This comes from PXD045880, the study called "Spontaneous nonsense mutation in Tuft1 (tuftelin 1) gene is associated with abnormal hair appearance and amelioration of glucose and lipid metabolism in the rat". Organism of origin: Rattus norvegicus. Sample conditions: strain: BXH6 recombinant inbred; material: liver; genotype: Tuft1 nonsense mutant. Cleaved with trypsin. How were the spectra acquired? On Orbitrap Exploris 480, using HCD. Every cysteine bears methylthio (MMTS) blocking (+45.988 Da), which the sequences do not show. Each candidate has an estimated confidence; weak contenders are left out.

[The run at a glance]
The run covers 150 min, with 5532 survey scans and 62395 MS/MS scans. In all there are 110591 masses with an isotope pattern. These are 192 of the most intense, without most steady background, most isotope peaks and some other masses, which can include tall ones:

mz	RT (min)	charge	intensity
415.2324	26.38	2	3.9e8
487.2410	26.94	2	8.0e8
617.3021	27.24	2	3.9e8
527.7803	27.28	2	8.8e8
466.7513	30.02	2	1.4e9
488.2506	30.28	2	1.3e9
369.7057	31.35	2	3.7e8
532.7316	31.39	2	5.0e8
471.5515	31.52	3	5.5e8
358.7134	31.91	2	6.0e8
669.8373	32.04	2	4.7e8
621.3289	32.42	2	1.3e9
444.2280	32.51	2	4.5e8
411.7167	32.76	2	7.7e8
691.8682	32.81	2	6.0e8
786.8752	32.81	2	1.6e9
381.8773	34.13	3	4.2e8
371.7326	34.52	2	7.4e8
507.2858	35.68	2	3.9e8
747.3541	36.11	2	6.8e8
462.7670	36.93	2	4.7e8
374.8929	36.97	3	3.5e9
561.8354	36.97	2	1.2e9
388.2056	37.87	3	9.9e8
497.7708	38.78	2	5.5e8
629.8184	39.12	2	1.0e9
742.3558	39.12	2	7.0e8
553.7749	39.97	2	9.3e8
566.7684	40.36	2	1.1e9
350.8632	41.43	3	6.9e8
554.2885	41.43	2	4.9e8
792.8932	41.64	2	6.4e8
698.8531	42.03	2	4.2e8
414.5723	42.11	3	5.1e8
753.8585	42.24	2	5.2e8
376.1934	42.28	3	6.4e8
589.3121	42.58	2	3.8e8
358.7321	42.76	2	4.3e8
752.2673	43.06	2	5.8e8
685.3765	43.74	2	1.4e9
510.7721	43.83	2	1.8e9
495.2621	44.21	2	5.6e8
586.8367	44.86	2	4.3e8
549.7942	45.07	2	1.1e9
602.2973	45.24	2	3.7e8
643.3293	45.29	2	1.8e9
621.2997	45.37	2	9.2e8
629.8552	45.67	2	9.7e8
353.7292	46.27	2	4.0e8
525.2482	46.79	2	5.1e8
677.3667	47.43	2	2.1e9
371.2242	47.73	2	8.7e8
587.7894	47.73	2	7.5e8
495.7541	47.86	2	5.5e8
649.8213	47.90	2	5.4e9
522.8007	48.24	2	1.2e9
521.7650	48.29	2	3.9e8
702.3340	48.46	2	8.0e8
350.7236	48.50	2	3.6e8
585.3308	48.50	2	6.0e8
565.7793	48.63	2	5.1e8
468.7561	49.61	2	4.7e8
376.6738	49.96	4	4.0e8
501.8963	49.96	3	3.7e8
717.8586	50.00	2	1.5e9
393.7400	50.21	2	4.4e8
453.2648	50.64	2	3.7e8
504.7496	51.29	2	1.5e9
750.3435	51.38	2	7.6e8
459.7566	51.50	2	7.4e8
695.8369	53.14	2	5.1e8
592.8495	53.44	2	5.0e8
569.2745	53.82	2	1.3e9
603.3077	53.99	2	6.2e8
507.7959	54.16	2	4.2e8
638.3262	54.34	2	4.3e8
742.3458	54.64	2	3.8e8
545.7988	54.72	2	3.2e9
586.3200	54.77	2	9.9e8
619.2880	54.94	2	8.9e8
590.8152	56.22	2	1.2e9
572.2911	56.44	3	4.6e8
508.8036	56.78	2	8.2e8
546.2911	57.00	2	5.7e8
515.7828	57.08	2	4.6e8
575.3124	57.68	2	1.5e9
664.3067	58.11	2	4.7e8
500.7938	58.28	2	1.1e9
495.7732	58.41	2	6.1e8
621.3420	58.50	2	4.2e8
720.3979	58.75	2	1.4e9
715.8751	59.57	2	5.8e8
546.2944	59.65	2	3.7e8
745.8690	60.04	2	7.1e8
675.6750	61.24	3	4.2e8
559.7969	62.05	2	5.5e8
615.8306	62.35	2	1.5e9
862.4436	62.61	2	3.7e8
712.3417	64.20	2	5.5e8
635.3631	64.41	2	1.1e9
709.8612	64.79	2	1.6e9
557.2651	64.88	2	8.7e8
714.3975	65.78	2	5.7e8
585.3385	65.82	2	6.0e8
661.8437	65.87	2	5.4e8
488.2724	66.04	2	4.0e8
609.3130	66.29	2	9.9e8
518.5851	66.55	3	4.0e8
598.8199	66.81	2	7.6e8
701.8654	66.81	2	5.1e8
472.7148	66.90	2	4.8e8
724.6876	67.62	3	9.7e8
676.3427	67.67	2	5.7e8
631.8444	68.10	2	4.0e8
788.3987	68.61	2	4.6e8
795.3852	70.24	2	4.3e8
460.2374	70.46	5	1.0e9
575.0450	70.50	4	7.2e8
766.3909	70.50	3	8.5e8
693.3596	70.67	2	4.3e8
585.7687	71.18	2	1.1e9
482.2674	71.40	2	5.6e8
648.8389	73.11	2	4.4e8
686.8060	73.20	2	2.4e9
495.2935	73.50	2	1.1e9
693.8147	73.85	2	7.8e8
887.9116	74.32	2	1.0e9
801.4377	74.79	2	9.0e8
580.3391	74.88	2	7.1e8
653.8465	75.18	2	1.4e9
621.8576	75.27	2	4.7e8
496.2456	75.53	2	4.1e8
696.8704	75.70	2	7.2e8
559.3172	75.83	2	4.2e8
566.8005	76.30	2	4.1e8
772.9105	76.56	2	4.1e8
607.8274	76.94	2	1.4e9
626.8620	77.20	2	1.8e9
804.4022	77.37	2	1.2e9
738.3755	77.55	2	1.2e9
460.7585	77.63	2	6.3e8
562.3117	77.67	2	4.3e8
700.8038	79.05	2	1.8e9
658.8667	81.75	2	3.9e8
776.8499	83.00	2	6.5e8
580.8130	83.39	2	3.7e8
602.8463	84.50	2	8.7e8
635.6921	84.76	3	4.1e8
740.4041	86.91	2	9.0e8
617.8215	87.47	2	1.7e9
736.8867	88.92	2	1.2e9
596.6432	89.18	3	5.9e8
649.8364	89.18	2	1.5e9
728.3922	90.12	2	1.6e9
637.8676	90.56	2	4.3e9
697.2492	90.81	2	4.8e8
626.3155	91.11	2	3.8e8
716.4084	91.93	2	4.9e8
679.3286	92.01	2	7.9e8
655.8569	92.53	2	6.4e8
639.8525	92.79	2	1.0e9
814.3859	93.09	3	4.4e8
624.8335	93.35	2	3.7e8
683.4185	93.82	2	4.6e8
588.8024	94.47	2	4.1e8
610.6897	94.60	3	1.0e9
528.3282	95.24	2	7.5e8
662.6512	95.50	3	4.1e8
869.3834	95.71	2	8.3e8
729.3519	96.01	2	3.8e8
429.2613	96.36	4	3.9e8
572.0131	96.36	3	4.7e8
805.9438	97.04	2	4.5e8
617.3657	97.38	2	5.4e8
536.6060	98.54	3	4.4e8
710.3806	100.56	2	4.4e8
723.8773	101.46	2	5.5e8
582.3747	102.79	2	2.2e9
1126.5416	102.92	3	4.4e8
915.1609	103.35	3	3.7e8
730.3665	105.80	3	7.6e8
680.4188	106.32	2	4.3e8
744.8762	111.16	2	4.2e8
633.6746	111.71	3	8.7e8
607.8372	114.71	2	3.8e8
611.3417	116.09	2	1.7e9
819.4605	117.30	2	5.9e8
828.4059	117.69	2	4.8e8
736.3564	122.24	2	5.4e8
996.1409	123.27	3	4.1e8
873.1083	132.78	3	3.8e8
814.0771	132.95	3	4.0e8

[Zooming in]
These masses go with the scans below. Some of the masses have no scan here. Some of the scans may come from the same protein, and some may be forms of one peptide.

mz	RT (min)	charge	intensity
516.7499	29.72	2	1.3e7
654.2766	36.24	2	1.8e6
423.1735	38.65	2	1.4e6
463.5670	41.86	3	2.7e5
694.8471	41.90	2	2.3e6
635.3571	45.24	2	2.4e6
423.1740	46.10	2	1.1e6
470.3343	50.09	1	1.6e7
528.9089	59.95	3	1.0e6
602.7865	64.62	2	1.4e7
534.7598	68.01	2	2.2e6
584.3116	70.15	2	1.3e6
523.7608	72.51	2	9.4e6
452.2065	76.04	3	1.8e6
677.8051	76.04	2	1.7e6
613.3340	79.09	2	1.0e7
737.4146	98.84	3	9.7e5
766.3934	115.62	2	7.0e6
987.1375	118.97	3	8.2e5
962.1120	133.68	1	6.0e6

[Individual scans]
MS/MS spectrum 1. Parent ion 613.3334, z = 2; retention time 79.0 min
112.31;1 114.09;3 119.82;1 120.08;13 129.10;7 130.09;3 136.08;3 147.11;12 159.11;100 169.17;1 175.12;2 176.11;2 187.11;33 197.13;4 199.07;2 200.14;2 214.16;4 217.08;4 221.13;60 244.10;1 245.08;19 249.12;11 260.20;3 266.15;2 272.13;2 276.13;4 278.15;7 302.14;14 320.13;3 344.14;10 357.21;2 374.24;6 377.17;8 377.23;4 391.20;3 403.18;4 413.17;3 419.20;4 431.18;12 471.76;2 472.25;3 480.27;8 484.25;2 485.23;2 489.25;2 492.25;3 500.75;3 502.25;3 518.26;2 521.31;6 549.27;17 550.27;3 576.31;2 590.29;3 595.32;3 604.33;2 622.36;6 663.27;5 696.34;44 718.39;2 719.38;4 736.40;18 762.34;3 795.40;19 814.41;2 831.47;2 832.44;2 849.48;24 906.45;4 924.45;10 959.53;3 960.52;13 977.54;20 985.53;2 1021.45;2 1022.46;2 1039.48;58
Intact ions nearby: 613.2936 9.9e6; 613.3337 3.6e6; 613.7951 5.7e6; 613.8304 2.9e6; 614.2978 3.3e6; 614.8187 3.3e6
ID: TFQINTFNLK
Confidence in the match: 99%
Other possibilities: -
Assigned peaks: F immonium 120.08; y1-H2O 129.10; y1-NH3 130.09; y1 147.11; a2 221.13; b2 249.12; y2 260.20; y3-NH3 357.21; y3 374.24; b4-H2O 472.25; y8-H2O^2+ 480.27; y4 521.31; precursor-H2O^2+ 604.33; y5 622.36; y6-H2O 718.39; y6 736.40; y7-H2O 831.47; y7 849.48; y8-H2O 959.53; y8-NH3 960.52; y8 977.54
Likely co-fragmented peptide: SVDEVFGDVMK, 2+, precursor 613.29. Ions: b2 187.11; y2 278.15; b3 302.14; b4 431.18; y4 492.25; y5 549.27; y6 696.34; y7 795.40; y8 924.45; y9 1039.48

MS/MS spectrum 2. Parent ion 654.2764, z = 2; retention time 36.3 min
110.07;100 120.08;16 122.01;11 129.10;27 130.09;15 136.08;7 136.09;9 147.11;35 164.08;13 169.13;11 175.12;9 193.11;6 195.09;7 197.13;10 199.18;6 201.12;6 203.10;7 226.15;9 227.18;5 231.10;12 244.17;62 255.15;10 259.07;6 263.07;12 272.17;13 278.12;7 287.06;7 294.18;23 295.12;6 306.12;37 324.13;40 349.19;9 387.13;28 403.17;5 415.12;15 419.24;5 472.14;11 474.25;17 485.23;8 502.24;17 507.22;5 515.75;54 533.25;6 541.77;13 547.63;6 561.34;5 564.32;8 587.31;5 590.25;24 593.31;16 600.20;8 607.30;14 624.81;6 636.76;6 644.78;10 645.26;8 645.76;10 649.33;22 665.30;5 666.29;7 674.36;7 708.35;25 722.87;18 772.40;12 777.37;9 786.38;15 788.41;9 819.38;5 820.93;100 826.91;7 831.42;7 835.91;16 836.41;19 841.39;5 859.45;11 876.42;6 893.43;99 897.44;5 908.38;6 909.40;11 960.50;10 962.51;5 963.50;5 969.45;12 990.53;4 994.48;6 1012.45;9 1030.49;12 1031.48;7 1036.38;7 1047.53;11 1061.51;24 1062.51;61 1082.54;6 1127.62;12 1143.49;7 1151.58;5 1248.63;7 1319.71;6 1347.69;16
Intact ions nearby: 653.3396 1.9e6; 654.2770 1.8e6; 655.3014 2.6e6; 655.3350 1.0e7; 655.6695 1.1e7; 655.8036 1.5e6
ID: GACHGQTGMFPR
Confidence in the match: 99%
Other possibilities: -
Assigned peaks: H immonium 110.07; F immonium 120.08; y1 175.12; y2-NH3 255.15; y2 272.17; a4 387.13; b4 415.12; y3 419.24; b5 472.14; y9^2+ 515.75; y4-NH3 533.25; y10^2+ 590.25; b6 600.20; y5 607.30; precursor-NH3^2+ 645.76; y6 708.35; y7-NH3 819.38; y7 836.41; y8 893.43; y9 1030.49; b10 1036.38

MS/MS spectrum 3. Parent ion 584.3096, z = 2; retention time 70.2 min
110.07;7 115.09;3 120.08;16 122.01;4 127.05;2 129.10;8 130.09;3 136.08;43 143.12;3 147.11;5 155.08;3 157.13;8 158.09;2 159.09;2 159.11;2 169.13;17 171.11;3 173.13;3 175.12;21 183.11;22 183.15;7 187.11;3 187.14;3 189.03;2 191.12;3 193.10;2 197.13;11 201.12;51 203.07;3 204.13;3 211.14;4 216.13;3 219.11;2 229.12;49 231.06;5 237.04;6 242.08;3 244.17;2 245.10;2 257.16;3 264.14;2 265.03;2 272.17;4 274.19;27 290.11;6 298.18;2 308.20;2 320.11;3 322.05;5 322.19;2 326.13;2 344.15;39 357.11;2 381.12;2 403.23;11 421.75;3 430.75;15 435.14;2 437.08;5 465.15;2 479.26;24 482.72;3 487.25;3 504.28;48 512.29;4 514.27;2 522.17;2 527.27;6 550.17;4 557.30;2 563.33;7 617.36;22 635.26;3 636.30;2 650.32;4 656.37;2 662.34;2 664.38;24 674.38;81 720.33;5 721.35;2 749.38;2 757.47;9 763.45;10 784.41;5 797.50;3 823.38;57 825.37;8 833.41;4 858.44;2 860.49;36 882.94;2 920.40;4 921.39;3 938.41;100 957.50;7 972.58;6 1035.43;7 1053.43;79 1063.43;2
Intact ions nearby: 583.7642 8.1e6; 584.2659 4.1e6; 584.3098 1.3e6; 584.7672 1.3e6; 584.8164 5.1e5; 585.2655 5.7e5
ID: GSYPVTGLAFR
Confidence in the match: 99%
Other possibilities: -
Assigned peaks: F immonium 120.08; b2-H2O 127.05; Y immonium 136.08; y1-NH3 158.09; y1 175.12; b3-H2O 290.11; y2 322.19; y8-H2O^2+ 421.75; y8^2+ 430.75; y9^2+ 512.29; y5 563.33; y6 664.38; y7 763.45; y8 860.49
Likely co-fragmented peptide: LDDCGLTEVR, 2+, precursor 583.76. Ions: b2 229.12; y2 274.19; b3 344.15; y3 403.23; y4 504.28; b5 550.17; y5 617.36; y6 674.38; y7 823.38; y8 938.41; y9 1053.43

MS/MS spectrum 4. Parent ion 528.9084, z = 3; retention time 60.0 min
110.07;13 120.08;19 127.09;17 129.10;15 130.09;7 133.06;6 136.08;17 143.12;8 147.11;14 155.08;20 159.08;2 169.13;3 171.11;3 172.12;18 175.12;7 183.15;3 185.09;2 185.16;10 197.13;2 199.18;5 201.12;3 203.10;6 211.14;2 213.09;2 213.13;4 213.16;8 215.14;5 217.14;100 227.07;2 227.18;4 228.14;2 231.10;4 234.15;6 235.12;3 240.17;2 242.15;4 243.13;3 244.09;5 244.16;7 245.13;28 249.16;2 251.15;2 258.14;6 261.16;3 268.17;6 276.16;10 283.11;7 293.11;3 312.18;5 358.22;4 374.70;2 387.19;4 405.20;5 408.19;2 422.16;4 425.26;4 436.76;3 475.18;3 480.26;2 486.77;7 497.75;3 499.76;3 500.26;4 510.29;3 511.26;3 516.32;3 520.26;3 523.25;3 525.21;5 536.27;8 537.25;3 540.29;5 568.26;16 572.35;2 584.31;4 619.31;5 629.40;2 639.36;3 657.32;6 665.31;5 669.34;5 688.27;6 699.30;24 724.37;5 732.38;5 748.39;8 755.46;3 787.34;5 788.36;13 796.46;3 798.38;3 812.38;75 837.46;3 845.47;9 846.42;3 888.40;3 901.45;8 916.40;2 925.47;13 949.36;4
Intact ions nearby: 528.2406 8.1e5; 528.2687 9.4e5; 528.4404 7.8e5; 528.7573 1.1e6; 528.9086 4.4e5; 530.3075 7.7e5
ID: [Gln->pyro-Glu]-QEFHYVEEDLHR
Confidence in the match: 90%
Other possibilities: -
Assigned peaks: H immonium 110.07; F immonium 120.08; Y immonium 136.08; y1 175.12; a2 213.09; y3^2+ 213.13; y2 312.18; y3 425.26; b4 525.21; y4 540.29; y5 669.34; b5 688.27; b6 787.34; y6 798.38; b7 916.40
Likely co-fragmented peptide: MILMYEEK, 2+, precursor 528.76. Ions: y1 147.11; b2 245.13; y2 276.16; b3 358.22; y3 405.20; y4 568.26; y5 699.30; y7 925.47

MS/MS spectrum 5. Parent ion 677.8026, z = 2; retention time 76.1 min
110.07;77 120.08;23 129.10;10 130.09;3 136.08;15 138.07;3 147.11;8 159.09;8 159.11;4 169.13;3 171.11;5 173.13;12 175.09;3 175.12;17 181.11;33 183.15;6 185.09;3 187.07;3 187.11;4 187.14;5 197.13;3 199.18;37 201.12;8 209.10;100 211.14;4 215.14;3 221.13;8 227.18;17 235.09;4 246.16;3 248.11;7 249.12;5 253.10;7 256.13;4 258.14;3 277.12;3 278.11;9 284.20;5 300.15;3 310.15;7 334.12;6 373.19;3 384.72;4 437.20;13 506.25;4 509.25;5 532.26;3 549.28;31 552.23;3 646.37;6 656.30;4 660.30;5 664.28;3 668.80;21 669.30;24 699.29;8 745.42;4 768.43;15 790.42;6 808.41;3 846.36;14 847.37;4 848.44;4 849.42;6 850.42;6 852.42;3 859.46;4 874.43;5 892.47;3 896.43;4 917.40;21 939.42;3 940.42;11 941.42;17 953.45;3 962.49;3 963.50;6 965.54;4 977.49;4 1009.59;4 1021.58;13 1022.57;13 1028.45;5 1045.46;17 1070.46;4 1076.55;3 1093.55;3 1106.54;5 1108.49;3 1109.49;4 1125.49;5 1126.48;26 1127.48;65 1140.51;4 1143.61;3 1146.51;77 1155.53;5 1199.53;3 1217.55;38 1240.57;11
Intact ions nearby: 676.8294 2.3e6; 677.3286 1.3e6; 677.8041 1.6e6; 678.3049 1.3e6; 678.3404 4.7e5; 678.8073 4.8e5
ID: HATQAFFDCLR
Confidence in the match: 99%
Other possibilities: -
Assigned peaks: H immonium 110.07; F immonium 120.08; y1 175.12; a2 181.11; b2 209.10; b3 310.15; y3 437.20; b5 509.25; y4 552.23; precursor-H2O^2+ 668.80; precursor-H2O^2+ iso1 669.30; y5 699.29; y6 846.36; y7 917.40; y8 1045.46; y9 1146.51; y10-H2O 1199.53; y10 1217.55
Likely co-fragmented peptide: ILGECLQPGGYR, 2+, precursor 676.33. Ions: b2 227.18; b3 284.20; y5 549.28; y7 790.42; y8 939.42; y10 1125.49

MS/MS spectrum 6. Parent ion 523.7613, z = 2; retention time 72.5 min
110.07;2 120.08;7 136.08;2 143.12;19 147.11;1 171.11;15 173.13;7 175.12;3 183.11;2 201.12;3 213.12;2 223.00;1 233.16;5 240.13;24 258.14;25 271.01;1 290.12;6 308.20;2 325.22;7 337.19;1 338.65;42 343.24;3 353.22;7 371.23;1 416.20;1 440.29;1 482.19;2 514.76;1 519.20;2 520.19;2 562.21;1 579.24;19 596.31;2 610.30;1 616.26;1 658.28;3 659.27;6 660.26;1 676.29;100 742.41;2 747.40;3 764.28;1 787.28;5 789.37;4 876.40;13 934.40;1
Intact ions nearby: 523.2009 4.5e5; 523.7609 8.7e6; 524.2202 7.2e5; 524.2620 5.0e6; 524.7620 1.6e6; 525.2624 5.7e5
ID: GLSLPPACSR
Confidence in the match: 99%
Other possibilities: -
Assigned peaks: a2 143.12; b2 171.11; internal LS-CO 173.13; y1 175.12; internal LS-H2O 183.11; internal LS 201.12; b3-H2O 240.13; b3 258.14; y5^2+ 290.12; internal LPP 308.20; y6^2+ 338.65; a4 343.24; b4-H2O 353.22; b4 371.23; y4 482.19; precursor-H2O^2+ 514.76; y5-NH3 562.21; y5 579.24; y6-H2O 658.28; y6-NH3 659.27; y6 676.29; y7 789.37; y8 876.40

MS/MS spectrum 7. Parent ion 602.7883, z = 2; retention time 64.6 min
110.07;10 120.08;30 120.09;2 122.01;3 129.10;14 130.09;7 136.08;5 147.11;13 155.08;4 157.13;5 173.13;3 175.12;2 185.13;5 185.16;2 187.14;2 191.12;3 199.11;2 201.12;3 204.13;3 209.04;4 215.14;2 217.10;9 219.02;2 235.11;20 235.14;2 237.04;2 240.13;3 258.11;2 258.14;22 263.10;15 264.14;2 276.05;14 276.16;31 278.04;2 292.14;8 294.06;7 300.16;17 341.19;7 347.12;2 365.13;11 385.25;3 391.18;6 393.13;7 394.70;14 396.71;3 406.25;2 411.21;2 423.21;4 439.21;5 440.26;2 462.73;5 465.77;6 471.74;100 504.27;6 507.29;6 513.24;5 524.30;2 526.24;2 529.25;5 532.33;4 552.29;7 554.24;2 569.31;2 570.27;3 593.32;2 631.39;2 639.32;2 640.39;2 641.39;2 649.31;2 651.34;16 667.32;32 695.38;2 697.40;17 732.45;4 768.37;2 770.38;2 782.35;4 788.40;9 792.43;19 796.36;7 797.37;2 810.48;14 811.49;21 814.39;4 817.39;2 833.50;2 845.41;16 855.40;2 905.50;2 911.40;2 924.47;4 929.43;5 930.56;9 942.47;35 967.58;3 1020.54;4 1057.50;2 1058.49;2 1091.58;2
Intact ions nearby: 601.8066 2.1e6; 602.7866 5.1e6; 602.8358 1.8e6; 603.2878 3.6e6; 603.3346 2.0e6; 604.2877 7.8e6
ID: FDPGHFLDEK
Confidence in the match: 99%
Other possibilities: -
Assigned peaks: H immonium 110.07; F immonium 120.08; y1-H2O 129.10; y1-NH3 130.09; y1 147.11; internal PG 155.08; a2 235.11; y2-H2O 258.14; b2 263.10; y2 276.16; internal PGH 292.14; y3 391.18; y6^2+ 394.70; y7^2+ 423.21; internal PGHF 439.21; y8-H2O^2+ 462.73; y8^2+ 471.74; y4 504.27; internal HFLD 513.24; a5 526.24; y9^2+ 529.25; internal PGHFL 552.29; b5 554.24; y5 651.34; internal PGHFLD 667.32; y6-H2O 770.38; y6 788.40; b7 814.39; y7 845.41; b8-H2O 911.40; y8 942.47; y9 1057.50
Likely co-fragmented peptide: LADLPGNYITK, 2+, precursor 602.83. Ions: b2 185.13; b3 300.16; y6 695.38; y7 792.43; y9 1020.54; y10 1091.58

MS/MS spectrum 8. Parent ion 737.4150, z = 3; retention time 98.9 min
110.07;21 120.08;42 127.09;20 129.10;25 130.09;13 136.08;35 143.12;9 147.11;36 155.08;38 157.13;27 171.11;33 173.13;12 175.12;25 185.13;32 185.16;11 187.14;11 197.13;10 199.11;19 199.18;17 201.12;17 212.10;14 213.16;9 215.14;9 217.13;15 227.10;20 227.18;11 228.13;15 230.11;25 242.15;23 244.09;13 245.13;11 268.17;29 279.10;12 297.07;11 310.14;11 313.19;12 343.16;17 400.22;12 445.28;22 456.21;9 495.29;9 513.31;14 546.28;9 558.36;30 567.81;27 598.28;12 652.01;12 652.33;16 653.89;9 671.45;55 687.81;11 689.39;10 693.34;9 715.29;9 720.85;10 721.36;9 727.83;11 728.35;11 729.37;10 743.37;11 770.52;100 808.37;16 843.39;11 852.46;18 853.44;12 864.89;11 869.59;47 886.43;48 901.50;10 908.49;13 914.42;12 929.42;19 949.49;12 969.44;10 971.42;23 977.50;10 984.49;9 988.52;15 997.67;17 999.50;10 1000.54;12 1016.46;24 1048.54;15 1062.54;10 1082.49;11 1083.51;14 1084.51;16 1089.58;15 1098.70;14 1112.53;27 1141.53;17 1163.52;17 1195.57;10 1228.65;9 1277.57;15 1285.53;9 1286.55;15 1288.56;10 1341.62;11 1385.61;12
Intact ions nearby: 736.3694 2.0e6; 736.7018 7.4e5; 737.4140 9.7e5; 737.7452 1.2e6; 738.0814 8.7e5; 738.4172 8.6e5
ID: LGAASLGSNDPETQVVLINAIK
Confidence in the match: 90%
Other possibilities: -
Assigned peaks: y1-H2O 129.10; y1-NH3 130.09; a2 143.12; y1 147.11; b2 171.11; internal AAS-H2O 212.10; internal AAS 230.11; b3 242.15; b4 313.19; b5 400.22; y4 445.28; internal PETQ 456.21; b6-H2O 495.29; b6 513.31; y5 558.36; y12-H2O^2+ 653.89; y6 671.45; y7 770.52; y8 869.59; b10 886.43; y10 1098.70; b12 1112.53; b13-H2O 1195.57; b14 1341.62

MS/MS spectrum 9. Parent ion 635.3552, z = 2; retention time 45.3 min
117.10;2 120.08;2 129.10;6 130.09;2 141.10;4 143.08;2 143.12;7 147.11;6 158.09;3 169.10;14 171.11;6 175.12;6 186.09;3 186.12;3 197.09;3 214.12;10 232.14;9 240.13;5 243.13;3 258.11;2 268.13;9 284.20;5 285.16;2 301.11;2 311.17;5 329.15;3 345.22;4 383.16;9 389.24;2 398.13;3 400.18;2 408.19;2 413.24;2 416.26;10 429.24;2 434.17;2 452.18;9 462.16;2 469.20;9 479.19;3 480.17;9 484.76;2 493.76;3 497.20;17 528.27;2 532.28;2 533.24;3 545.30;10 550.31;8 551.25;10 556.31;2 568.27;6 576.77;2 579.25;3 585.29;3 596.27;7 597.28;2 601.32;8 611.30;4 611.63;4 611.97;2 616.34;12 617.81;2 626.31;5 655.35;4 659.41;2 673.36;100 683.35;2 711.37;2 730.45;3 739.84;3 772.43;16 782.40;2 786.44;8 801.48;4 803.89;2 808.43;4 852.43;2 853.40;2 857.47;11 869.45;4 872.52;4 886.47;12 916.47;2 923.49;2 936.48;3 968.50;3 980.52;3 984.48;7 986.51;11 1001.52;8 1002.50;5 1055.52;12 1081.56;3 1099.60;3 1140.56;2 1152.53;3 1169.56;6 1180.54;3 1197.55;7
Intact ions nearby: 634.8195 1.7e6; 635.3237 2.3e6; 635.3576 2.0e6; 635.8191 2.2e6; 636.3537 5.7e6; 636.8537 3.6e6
ID: GLLEAGKPDLEK
Confidence in the match: 90%
Other possibilities: -
Assigned peaks: y1-H2O 129.10; y1-NH3 130.09; a2 143.12; y1 147.11; b2 171.11; b3 284.20; y3 389.24; b4 413.24; y8^2+ 429.24; y9-H2O^2+ 484.76; y9^2+ 493.76; y10^2+ 550.31; y5 601.32; y7 786.44; y8 857.47; y9-H2O 968.50; y9 986.51; y10 1099.60
Likely co-fragmented peptide: AAQEAAATQLGLK, 2+, precursor 636.35. Ions: b2 143.08; b4 400.18; y7 730.45; y8 801.48; y9 872.52

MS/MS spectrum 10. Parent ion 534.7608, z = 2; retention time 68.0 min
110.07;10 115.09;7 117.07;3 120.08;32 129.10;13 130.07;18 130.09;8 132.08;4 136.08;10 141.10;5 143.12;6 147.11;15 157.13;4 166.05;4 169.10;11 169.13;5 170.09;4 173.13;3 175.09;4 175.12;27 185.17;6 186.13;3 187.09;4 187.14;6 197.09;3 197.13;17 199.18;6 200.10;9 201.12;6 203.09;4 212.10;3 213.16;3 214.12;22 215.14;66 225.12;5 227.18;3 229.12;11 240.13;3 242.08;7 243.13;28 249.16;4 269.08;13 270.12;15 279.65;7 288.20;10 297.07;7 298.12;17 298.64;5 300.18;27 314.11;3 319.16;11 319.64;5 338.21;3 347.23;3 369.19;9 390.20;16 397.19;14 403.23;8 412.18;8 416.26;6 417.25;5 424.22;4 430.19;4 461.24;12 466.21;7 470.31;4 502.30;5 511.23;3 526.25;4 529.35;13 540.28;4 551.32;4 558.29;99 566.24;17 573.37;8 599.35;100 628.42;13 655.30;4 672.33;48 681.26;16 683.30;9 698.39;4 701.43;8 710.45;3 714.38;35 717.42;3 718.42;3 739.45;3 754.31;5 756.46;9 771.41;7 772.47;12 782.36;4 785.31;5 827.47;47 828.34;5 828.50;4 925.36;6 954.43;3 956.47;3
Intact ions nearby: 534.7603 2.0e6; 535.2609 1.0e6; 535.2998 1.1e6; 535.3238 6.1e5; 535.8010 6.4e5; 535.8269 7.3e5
ID: [Gln->pyro-Glu]-QWVNPAAGDK
Confidence in the match: 99%
Other possibilities: -
Assigned peaks: y1-H2O 129.10; y1-NH3 130.09; y1 147.11; internal AAG 200.10; internal PAA 240.13; a2 270.12; y6^2+ 279.65; b2 298.12; y3 319.16; a3 369.19; y4 390.20; b3 397.19; internal PAAGD 412.18; y5 461.24; b4 511.23; precursor-NH3^2+ 526.25; y6-H2O 540.28; y6 558.29; y7-NH3 655.30; y7 672.33; y8 771.41

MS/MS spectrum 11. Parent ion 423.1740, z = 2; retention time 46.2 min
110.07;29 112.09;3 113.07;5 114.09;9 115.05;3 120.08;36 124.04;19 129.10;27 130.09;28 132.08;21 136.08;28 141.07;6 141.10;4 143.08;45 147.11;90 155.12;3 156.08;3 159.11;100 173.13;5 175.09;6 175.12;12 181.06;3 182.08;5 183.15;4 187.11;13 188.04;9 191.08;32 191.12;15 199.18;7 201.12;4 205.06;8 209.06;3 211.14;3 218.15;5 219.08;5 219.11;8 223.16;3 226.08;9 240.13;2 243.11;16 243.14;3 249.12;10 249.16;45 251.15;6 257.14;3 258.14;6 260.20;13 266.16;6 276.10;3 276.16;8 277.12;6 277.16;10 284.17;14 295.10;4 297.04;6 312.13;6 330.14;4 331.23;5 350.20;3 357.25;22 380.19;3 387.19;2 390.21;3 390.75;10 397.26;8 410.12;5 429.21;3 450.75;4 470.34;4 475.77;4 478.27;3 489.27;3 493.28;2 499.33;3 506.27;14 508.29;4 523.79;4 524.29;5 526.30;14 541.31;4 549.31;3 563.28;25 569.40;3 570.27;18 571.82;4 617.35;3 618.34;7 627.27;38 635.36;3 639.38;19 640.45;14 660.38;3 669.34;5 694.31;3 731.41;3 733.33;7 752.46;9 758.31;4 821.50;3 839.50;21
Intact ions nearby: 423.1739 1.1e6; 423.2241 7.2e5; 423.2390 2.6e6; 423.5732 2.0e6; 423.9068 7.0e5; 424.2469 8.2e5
ID: SMCM[Oxidation]LAK
Confidence in the match: 99%
Other possibilities: -
Assigned peaks: y1-H2O 129.10; y1-NH3 130.09; y1 147.11; a2 191.08; y2-NH3 201.12; y2 218.15; b2 219.08; y3 331.23; y4 478.27; y6-CH4SO 694.31; y6 758.31

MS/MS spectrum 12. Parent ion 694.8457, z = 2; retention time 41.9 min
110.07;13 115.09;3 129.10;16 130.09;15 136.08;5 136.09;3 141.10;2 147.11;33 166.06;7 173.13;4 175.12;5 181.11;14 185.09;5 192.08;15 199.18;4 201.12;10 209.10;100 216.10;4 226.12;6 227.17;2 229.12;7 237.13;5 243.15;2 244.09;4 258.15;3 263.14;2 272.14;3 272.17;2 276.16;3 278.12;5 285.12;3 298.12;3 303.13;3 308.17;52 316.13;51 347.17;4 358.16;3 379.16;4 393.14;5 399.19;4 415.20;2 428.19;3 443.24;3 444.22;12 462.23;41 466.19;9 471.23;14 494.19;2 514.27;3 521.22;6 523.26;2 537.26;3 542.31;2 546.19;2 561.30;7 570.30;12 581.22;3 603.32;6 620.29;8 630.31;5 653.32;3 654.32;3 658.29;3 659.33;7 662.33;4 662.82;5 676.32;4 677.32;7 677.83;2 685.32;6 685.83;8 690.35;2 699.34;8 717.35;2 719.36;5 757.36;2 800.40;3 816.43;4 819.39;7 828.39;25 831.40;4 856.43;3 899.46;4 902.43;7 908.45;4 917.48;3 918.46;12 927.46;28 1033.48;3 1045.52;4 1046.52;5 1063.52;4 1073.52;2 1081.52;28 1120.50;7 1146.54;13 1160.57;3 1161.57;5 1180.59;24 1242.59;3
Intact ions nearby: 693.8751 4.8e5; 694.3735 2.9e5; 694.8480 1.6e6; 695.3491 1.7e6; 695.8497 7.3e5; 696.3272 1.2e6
ID: VEEVNWVAWEK
Confidence in the match: 98%
Other possibilities: -
Assigned peaks: y1-H2O 129.10; y1-NH3 130.09; y1 147.11; a2 201.12; b2 229.12; y2-H2O 258.15; y2 276.16; b3 358.16; y3-H2O 444.22; y3 462.23; internal NWVA 471.23; precursor-H2O^2+ 685.83; b6 757.36; y6-H2O 800.40; b7 856.43; a8 899.46; b8 927.46; y9 1160.57; b10 1242.59

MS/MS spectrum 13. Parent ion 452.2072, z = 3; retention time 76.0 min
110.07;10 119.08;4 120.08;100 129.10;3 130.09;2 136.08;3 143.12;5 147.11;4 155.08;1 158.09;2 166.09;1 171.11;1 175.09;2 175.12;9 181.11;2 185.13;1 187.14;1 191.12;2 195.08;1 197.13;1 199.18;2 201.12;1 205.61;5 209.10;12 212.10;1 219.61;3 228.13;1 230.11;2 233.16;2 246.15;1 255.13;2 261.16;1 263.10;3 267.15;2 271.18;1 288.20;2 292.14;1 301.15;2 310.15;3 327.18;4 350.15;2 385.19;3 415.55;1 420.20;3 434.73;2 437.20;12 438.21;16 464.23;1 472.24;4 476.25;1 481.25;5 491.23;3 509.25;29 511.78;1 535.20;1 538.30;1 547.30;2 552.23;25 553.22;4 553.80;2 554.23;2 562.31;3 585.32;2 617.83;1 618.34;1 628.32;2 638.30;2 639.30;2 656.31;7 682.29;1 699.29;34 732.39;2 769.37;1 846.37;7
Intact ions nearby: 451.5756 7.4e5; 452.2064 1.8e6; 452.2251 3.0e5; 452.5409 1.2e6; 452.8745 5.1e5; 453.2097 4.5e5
Same neutral mass as scan 5, in a different charge state and at about the same time. The peaks in common include scan 5's b2, b3, b5, y1, y3, y4, y5 and y6.
ID: HATQAFFDCLR
Confidence in the match: 99%
Other possibilities: -
Assigned peaks: H immonium 110.07; F immonium 120.08; y1-NH3 158.09; y1 175.12; a2 181.11; b2 209.10; internal TQ-H2O 212.10; b4^2+ 219.61; internal TQ 230.11; b5^2+ 255.13; internal FD 263.10; y2-NH3 271.18; y2 288.20; b3-H2O 292.14; internal ATQ 301.15; b3 310.15; y5^2+ 350.15; b4-H2O 420.20; y3 437.20; b4 438.21; a5 481.25; b5-H2O 491.23; b5 509.25; y4-NH3 535.20; y4 552.23; a6 628.32; b6-H2O 638.30; b6-NH3 639.30; b6 656.31; y5 699.29; y6 846.37

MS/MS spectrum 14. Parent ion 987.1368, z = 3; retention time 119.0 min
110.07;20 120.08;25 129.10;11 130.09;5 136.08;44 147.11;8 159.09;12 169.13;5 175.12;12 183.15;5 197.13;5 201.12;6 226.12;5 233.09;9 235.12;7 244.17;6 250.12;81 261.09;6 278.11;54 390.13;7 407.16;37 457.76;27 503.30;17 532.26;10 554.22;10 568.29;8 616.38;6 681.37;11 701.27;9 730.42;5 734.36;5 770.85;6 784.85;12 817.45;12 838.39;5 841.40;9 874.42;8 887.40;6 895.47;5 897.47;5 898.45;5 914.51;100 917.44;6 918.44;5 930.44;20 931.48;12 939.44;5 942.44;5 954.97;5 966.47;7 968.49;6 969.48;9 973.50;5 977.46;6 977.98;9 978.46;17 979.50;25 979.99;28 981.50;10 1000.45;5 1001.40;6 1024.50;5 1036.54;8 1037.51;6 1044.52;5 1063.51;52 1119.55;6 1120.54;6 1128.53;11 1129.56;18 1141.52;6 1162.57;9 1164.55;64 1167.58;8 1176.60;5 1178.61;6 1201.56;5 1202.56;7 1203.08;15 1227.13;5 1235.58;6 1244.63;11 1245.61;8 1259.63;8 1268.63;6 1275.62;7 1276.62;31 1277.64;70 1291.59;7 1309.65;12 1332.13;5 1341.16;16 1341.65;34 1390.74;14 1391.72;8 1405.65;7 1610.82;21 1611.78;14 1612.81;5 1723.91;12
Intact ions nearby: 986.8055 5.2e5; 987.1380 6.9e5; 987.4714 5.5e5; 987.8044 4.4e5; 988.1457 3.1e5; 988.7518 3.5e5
ID: NYEFM[Oxidation]WNPHLGYILTCPSNLGTGLR picked at isotope +1
Confidence in the match: 90%
Other possibilities: -
Assigned peaks: H immonium 110.07; F immonium 120.08; Y immonium 136.08; W immonium 159.09; y1 175.12; internal PH 235.12; a2 250.12; b2-NH3 261.09; b2 278.11; b3-NH3 390.13; b3 407.16; y9^2+ 457.76; y5 503.30; y10^2+ 532.26; b4 554.22; internal PHLGY 568.29; y6 616.38; internal PHLGYI 681.37; b5 701.27; y7 730.42; b12^2+ 784.85; y8 817.45; y9-NH3 897.47; y9 914.51; b15-H2O^2+ 939.44; y18^2+ 979.50; b7 1001.40; y19^2+ 1036.54; y10 1063.51; y20^2+ 1129.56; y11 1164.55; y21^2+ 1203.08; y22-CH4SO^2+ 1244.63; y12-H2O 1259.63; y22^2+ 1276.62; y12 1277.64; y23-H2O^2+ 1332.13; y23^2+ 1341.16; y23^2+ iso1 1341.65; y13 1390.74; y15 1610.82; y16 1723.91

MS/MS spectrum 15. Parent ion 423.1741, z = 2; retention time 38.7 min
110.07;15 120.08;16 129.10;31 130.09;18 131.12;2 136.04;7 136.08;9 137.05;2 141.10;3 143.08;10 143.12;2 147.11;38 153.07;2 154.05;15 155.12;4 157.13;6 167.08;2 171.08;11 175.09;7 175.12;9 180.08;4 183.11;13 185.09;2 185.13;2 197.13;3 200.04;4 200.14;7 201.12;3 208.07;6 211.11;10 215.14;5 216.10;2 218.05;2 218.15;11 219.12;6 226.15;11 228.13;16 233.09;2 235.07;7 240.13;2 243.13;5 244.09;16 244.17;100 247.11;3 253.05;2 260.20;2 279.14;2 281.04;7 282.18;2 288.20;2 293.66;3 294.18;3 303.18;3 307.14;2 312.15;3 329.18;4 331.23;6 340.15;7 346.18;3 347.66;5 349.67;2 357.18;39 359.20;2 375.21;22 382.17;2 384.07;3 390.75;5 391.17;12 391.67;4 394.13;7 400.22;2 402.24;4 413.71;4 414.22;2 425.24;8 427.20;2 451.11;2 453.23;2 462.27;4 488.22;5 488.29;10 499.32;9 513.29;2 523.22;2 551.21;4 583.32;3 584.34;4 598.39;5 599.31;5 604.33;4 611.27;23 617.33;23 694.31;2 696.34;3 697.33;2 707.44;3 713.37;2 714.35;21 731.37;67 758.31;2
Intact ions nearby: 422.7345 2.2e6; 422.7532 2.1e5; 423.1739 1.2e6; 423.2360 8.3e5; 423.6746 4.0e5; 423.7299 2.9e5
Same precursor as scan 11, but 7 min earlier. A modification may sit on another residue here, which would move the fragments between the two sites. Recurring here: that scan's y1, y2, y3 and y6.
ID: SM[Oxidation]CMLAK
Confidence in the match: 90%
Other possibilities: -
Assigned peaks: y1-H2O 129.10; y1-NH3 130.09; y1 147.11; b2-CH4SO 171.08; y2-H2O 200.14; y2-NH3 201.12; y2 218.15; b2 235.07; y3 331.23; b3 384.07; precursor-CH4SO^2+ 391.17; b4-CH4SO 451.11; y4 462.27; y5 611.27; y6-CH4SO 694.31; y6 758.31

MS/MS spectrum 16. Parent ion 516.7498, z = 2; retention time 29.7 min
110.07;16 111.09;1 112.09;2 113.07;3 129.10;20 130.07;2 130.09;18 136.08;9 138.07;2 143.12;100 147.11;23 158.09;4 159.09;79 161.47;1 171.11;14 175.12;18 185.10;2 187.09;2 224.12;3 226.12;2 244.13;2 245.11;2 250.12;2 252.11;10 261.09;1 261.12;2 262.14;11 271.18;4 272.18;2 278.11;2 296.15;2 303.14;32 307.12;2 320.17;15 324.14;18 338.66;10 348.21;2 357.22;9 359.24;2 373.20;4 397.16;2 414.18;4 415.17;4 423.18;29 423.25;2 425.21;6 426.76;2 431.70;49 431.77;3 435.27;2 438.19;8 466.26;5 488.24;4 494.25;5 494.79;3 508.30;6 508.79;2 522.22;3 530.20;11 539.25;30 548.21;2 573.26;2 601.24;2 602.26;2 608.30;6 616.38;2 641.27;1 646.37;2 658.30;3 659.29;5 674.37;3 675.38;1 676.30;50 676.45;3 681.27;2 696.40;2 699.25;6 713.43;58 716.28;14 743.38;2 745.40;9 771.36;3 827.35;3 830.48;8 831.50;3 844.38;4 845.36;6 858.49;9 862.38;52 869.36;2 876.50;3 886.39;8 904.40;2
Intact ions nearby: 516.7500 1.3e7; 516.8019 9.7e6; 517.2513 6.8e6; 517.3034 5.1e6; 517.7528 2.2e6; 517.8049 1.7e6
ID: GIWHNYDK
Confidence in the match: 99%
Other possibilities: -
Assigned peaks: H immonium 110.07; y1-H2O 129.10; y1-NH3 130.09; Y immonium 136.08; a2 143.12; y1 147.11; W immonium 159.09; b2 171.11; y2-H2O 244.13; y2-NH3 245.11; internal NY-CO 250.12; internal HN 252.11; y4-H2O^2+ 261.12; y2 262.14; internal NY 278.11; internal WH-CO 296.15; internal WH 324.14; y5^2+ 338.66; internal HNY 415.17; y6-NH3^2+ 423.18; y3 425.21; y6^2+ 431.70; internal WHN 438.19; a4 466.26; y7^2+ 488.24; b4 494.25; y4-NH3 522.22; internal HNYD 530.20; y4 539.25; b5 608.30; y5-H2O 658.30; y5 676.30; b6 771.36; y6-H2O 844.38; y6-NH3 845.36; y6 862.38; b7-NH3 869.36; b7 886.39

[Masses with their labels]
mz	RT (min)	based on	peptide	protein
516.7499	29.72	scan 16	GIWHNYDK	Ckmt2
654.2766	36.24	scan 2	GACHGQTGMFPR	Grb2
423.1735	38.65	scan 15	SM[Oxidation]CMLAK	Cyp2c70
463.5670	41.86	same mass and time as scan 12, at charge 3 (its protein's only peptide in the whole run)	VEEVNWVAWEK	Trpv2 (rests on one peptide)
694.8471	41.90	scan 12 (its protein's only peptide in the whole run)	VEEVNWVAWEK	Trpv2 (rests on one peptide)
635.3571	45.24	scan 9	GLLEAGKPDLEK	Cd1d
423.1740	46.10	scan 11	SMCM[Oxidation]LAK	Cyp2c70
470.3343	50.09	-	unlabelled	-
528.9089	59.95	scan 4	[Gln->pyro-Glu]-QEFHYVEEDLHR	Golga5
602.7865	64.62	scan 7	FDPGHFLDEK	Cyp2c70
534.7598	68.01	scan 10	[Gln->pyro-Glu]-QWVNPAAGDK	Hp
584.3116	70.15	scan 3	GSYPVTGLAFR	Vps11
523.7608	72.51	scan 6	GLSLPPACSR	Ckmt2
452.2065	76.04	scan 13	HATQAFFDCLR	Dhrs7b
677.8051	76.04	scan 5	HATQAFFDCLR	Dhrs7b
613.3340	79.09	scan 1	TFQINTFNLK	Lamp2
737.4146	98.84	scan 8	LGAASLGSNDPETQVVLINAIK	Tln2
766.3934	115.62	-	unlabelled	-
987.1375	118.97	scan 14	NYEFM[Oxidation]WNPHLGYILTCPSNLGTGLR picked at isotope +1	-
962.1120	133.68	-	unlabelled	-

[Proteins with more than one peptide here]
- Scans 6 and 16: 2 peptides of Creatine kinase S-type, mitochondrial (Ckmt2, P09605). These scans cover residues 173-182 and 250-257 of its 419 residues.
- Scans 7, 11 and 15: 2 peptides of Cytochrome P450 2C70 (Cyp2c70, P19225). These scans cover residues 53-59 and 406-415 of its 489 residues.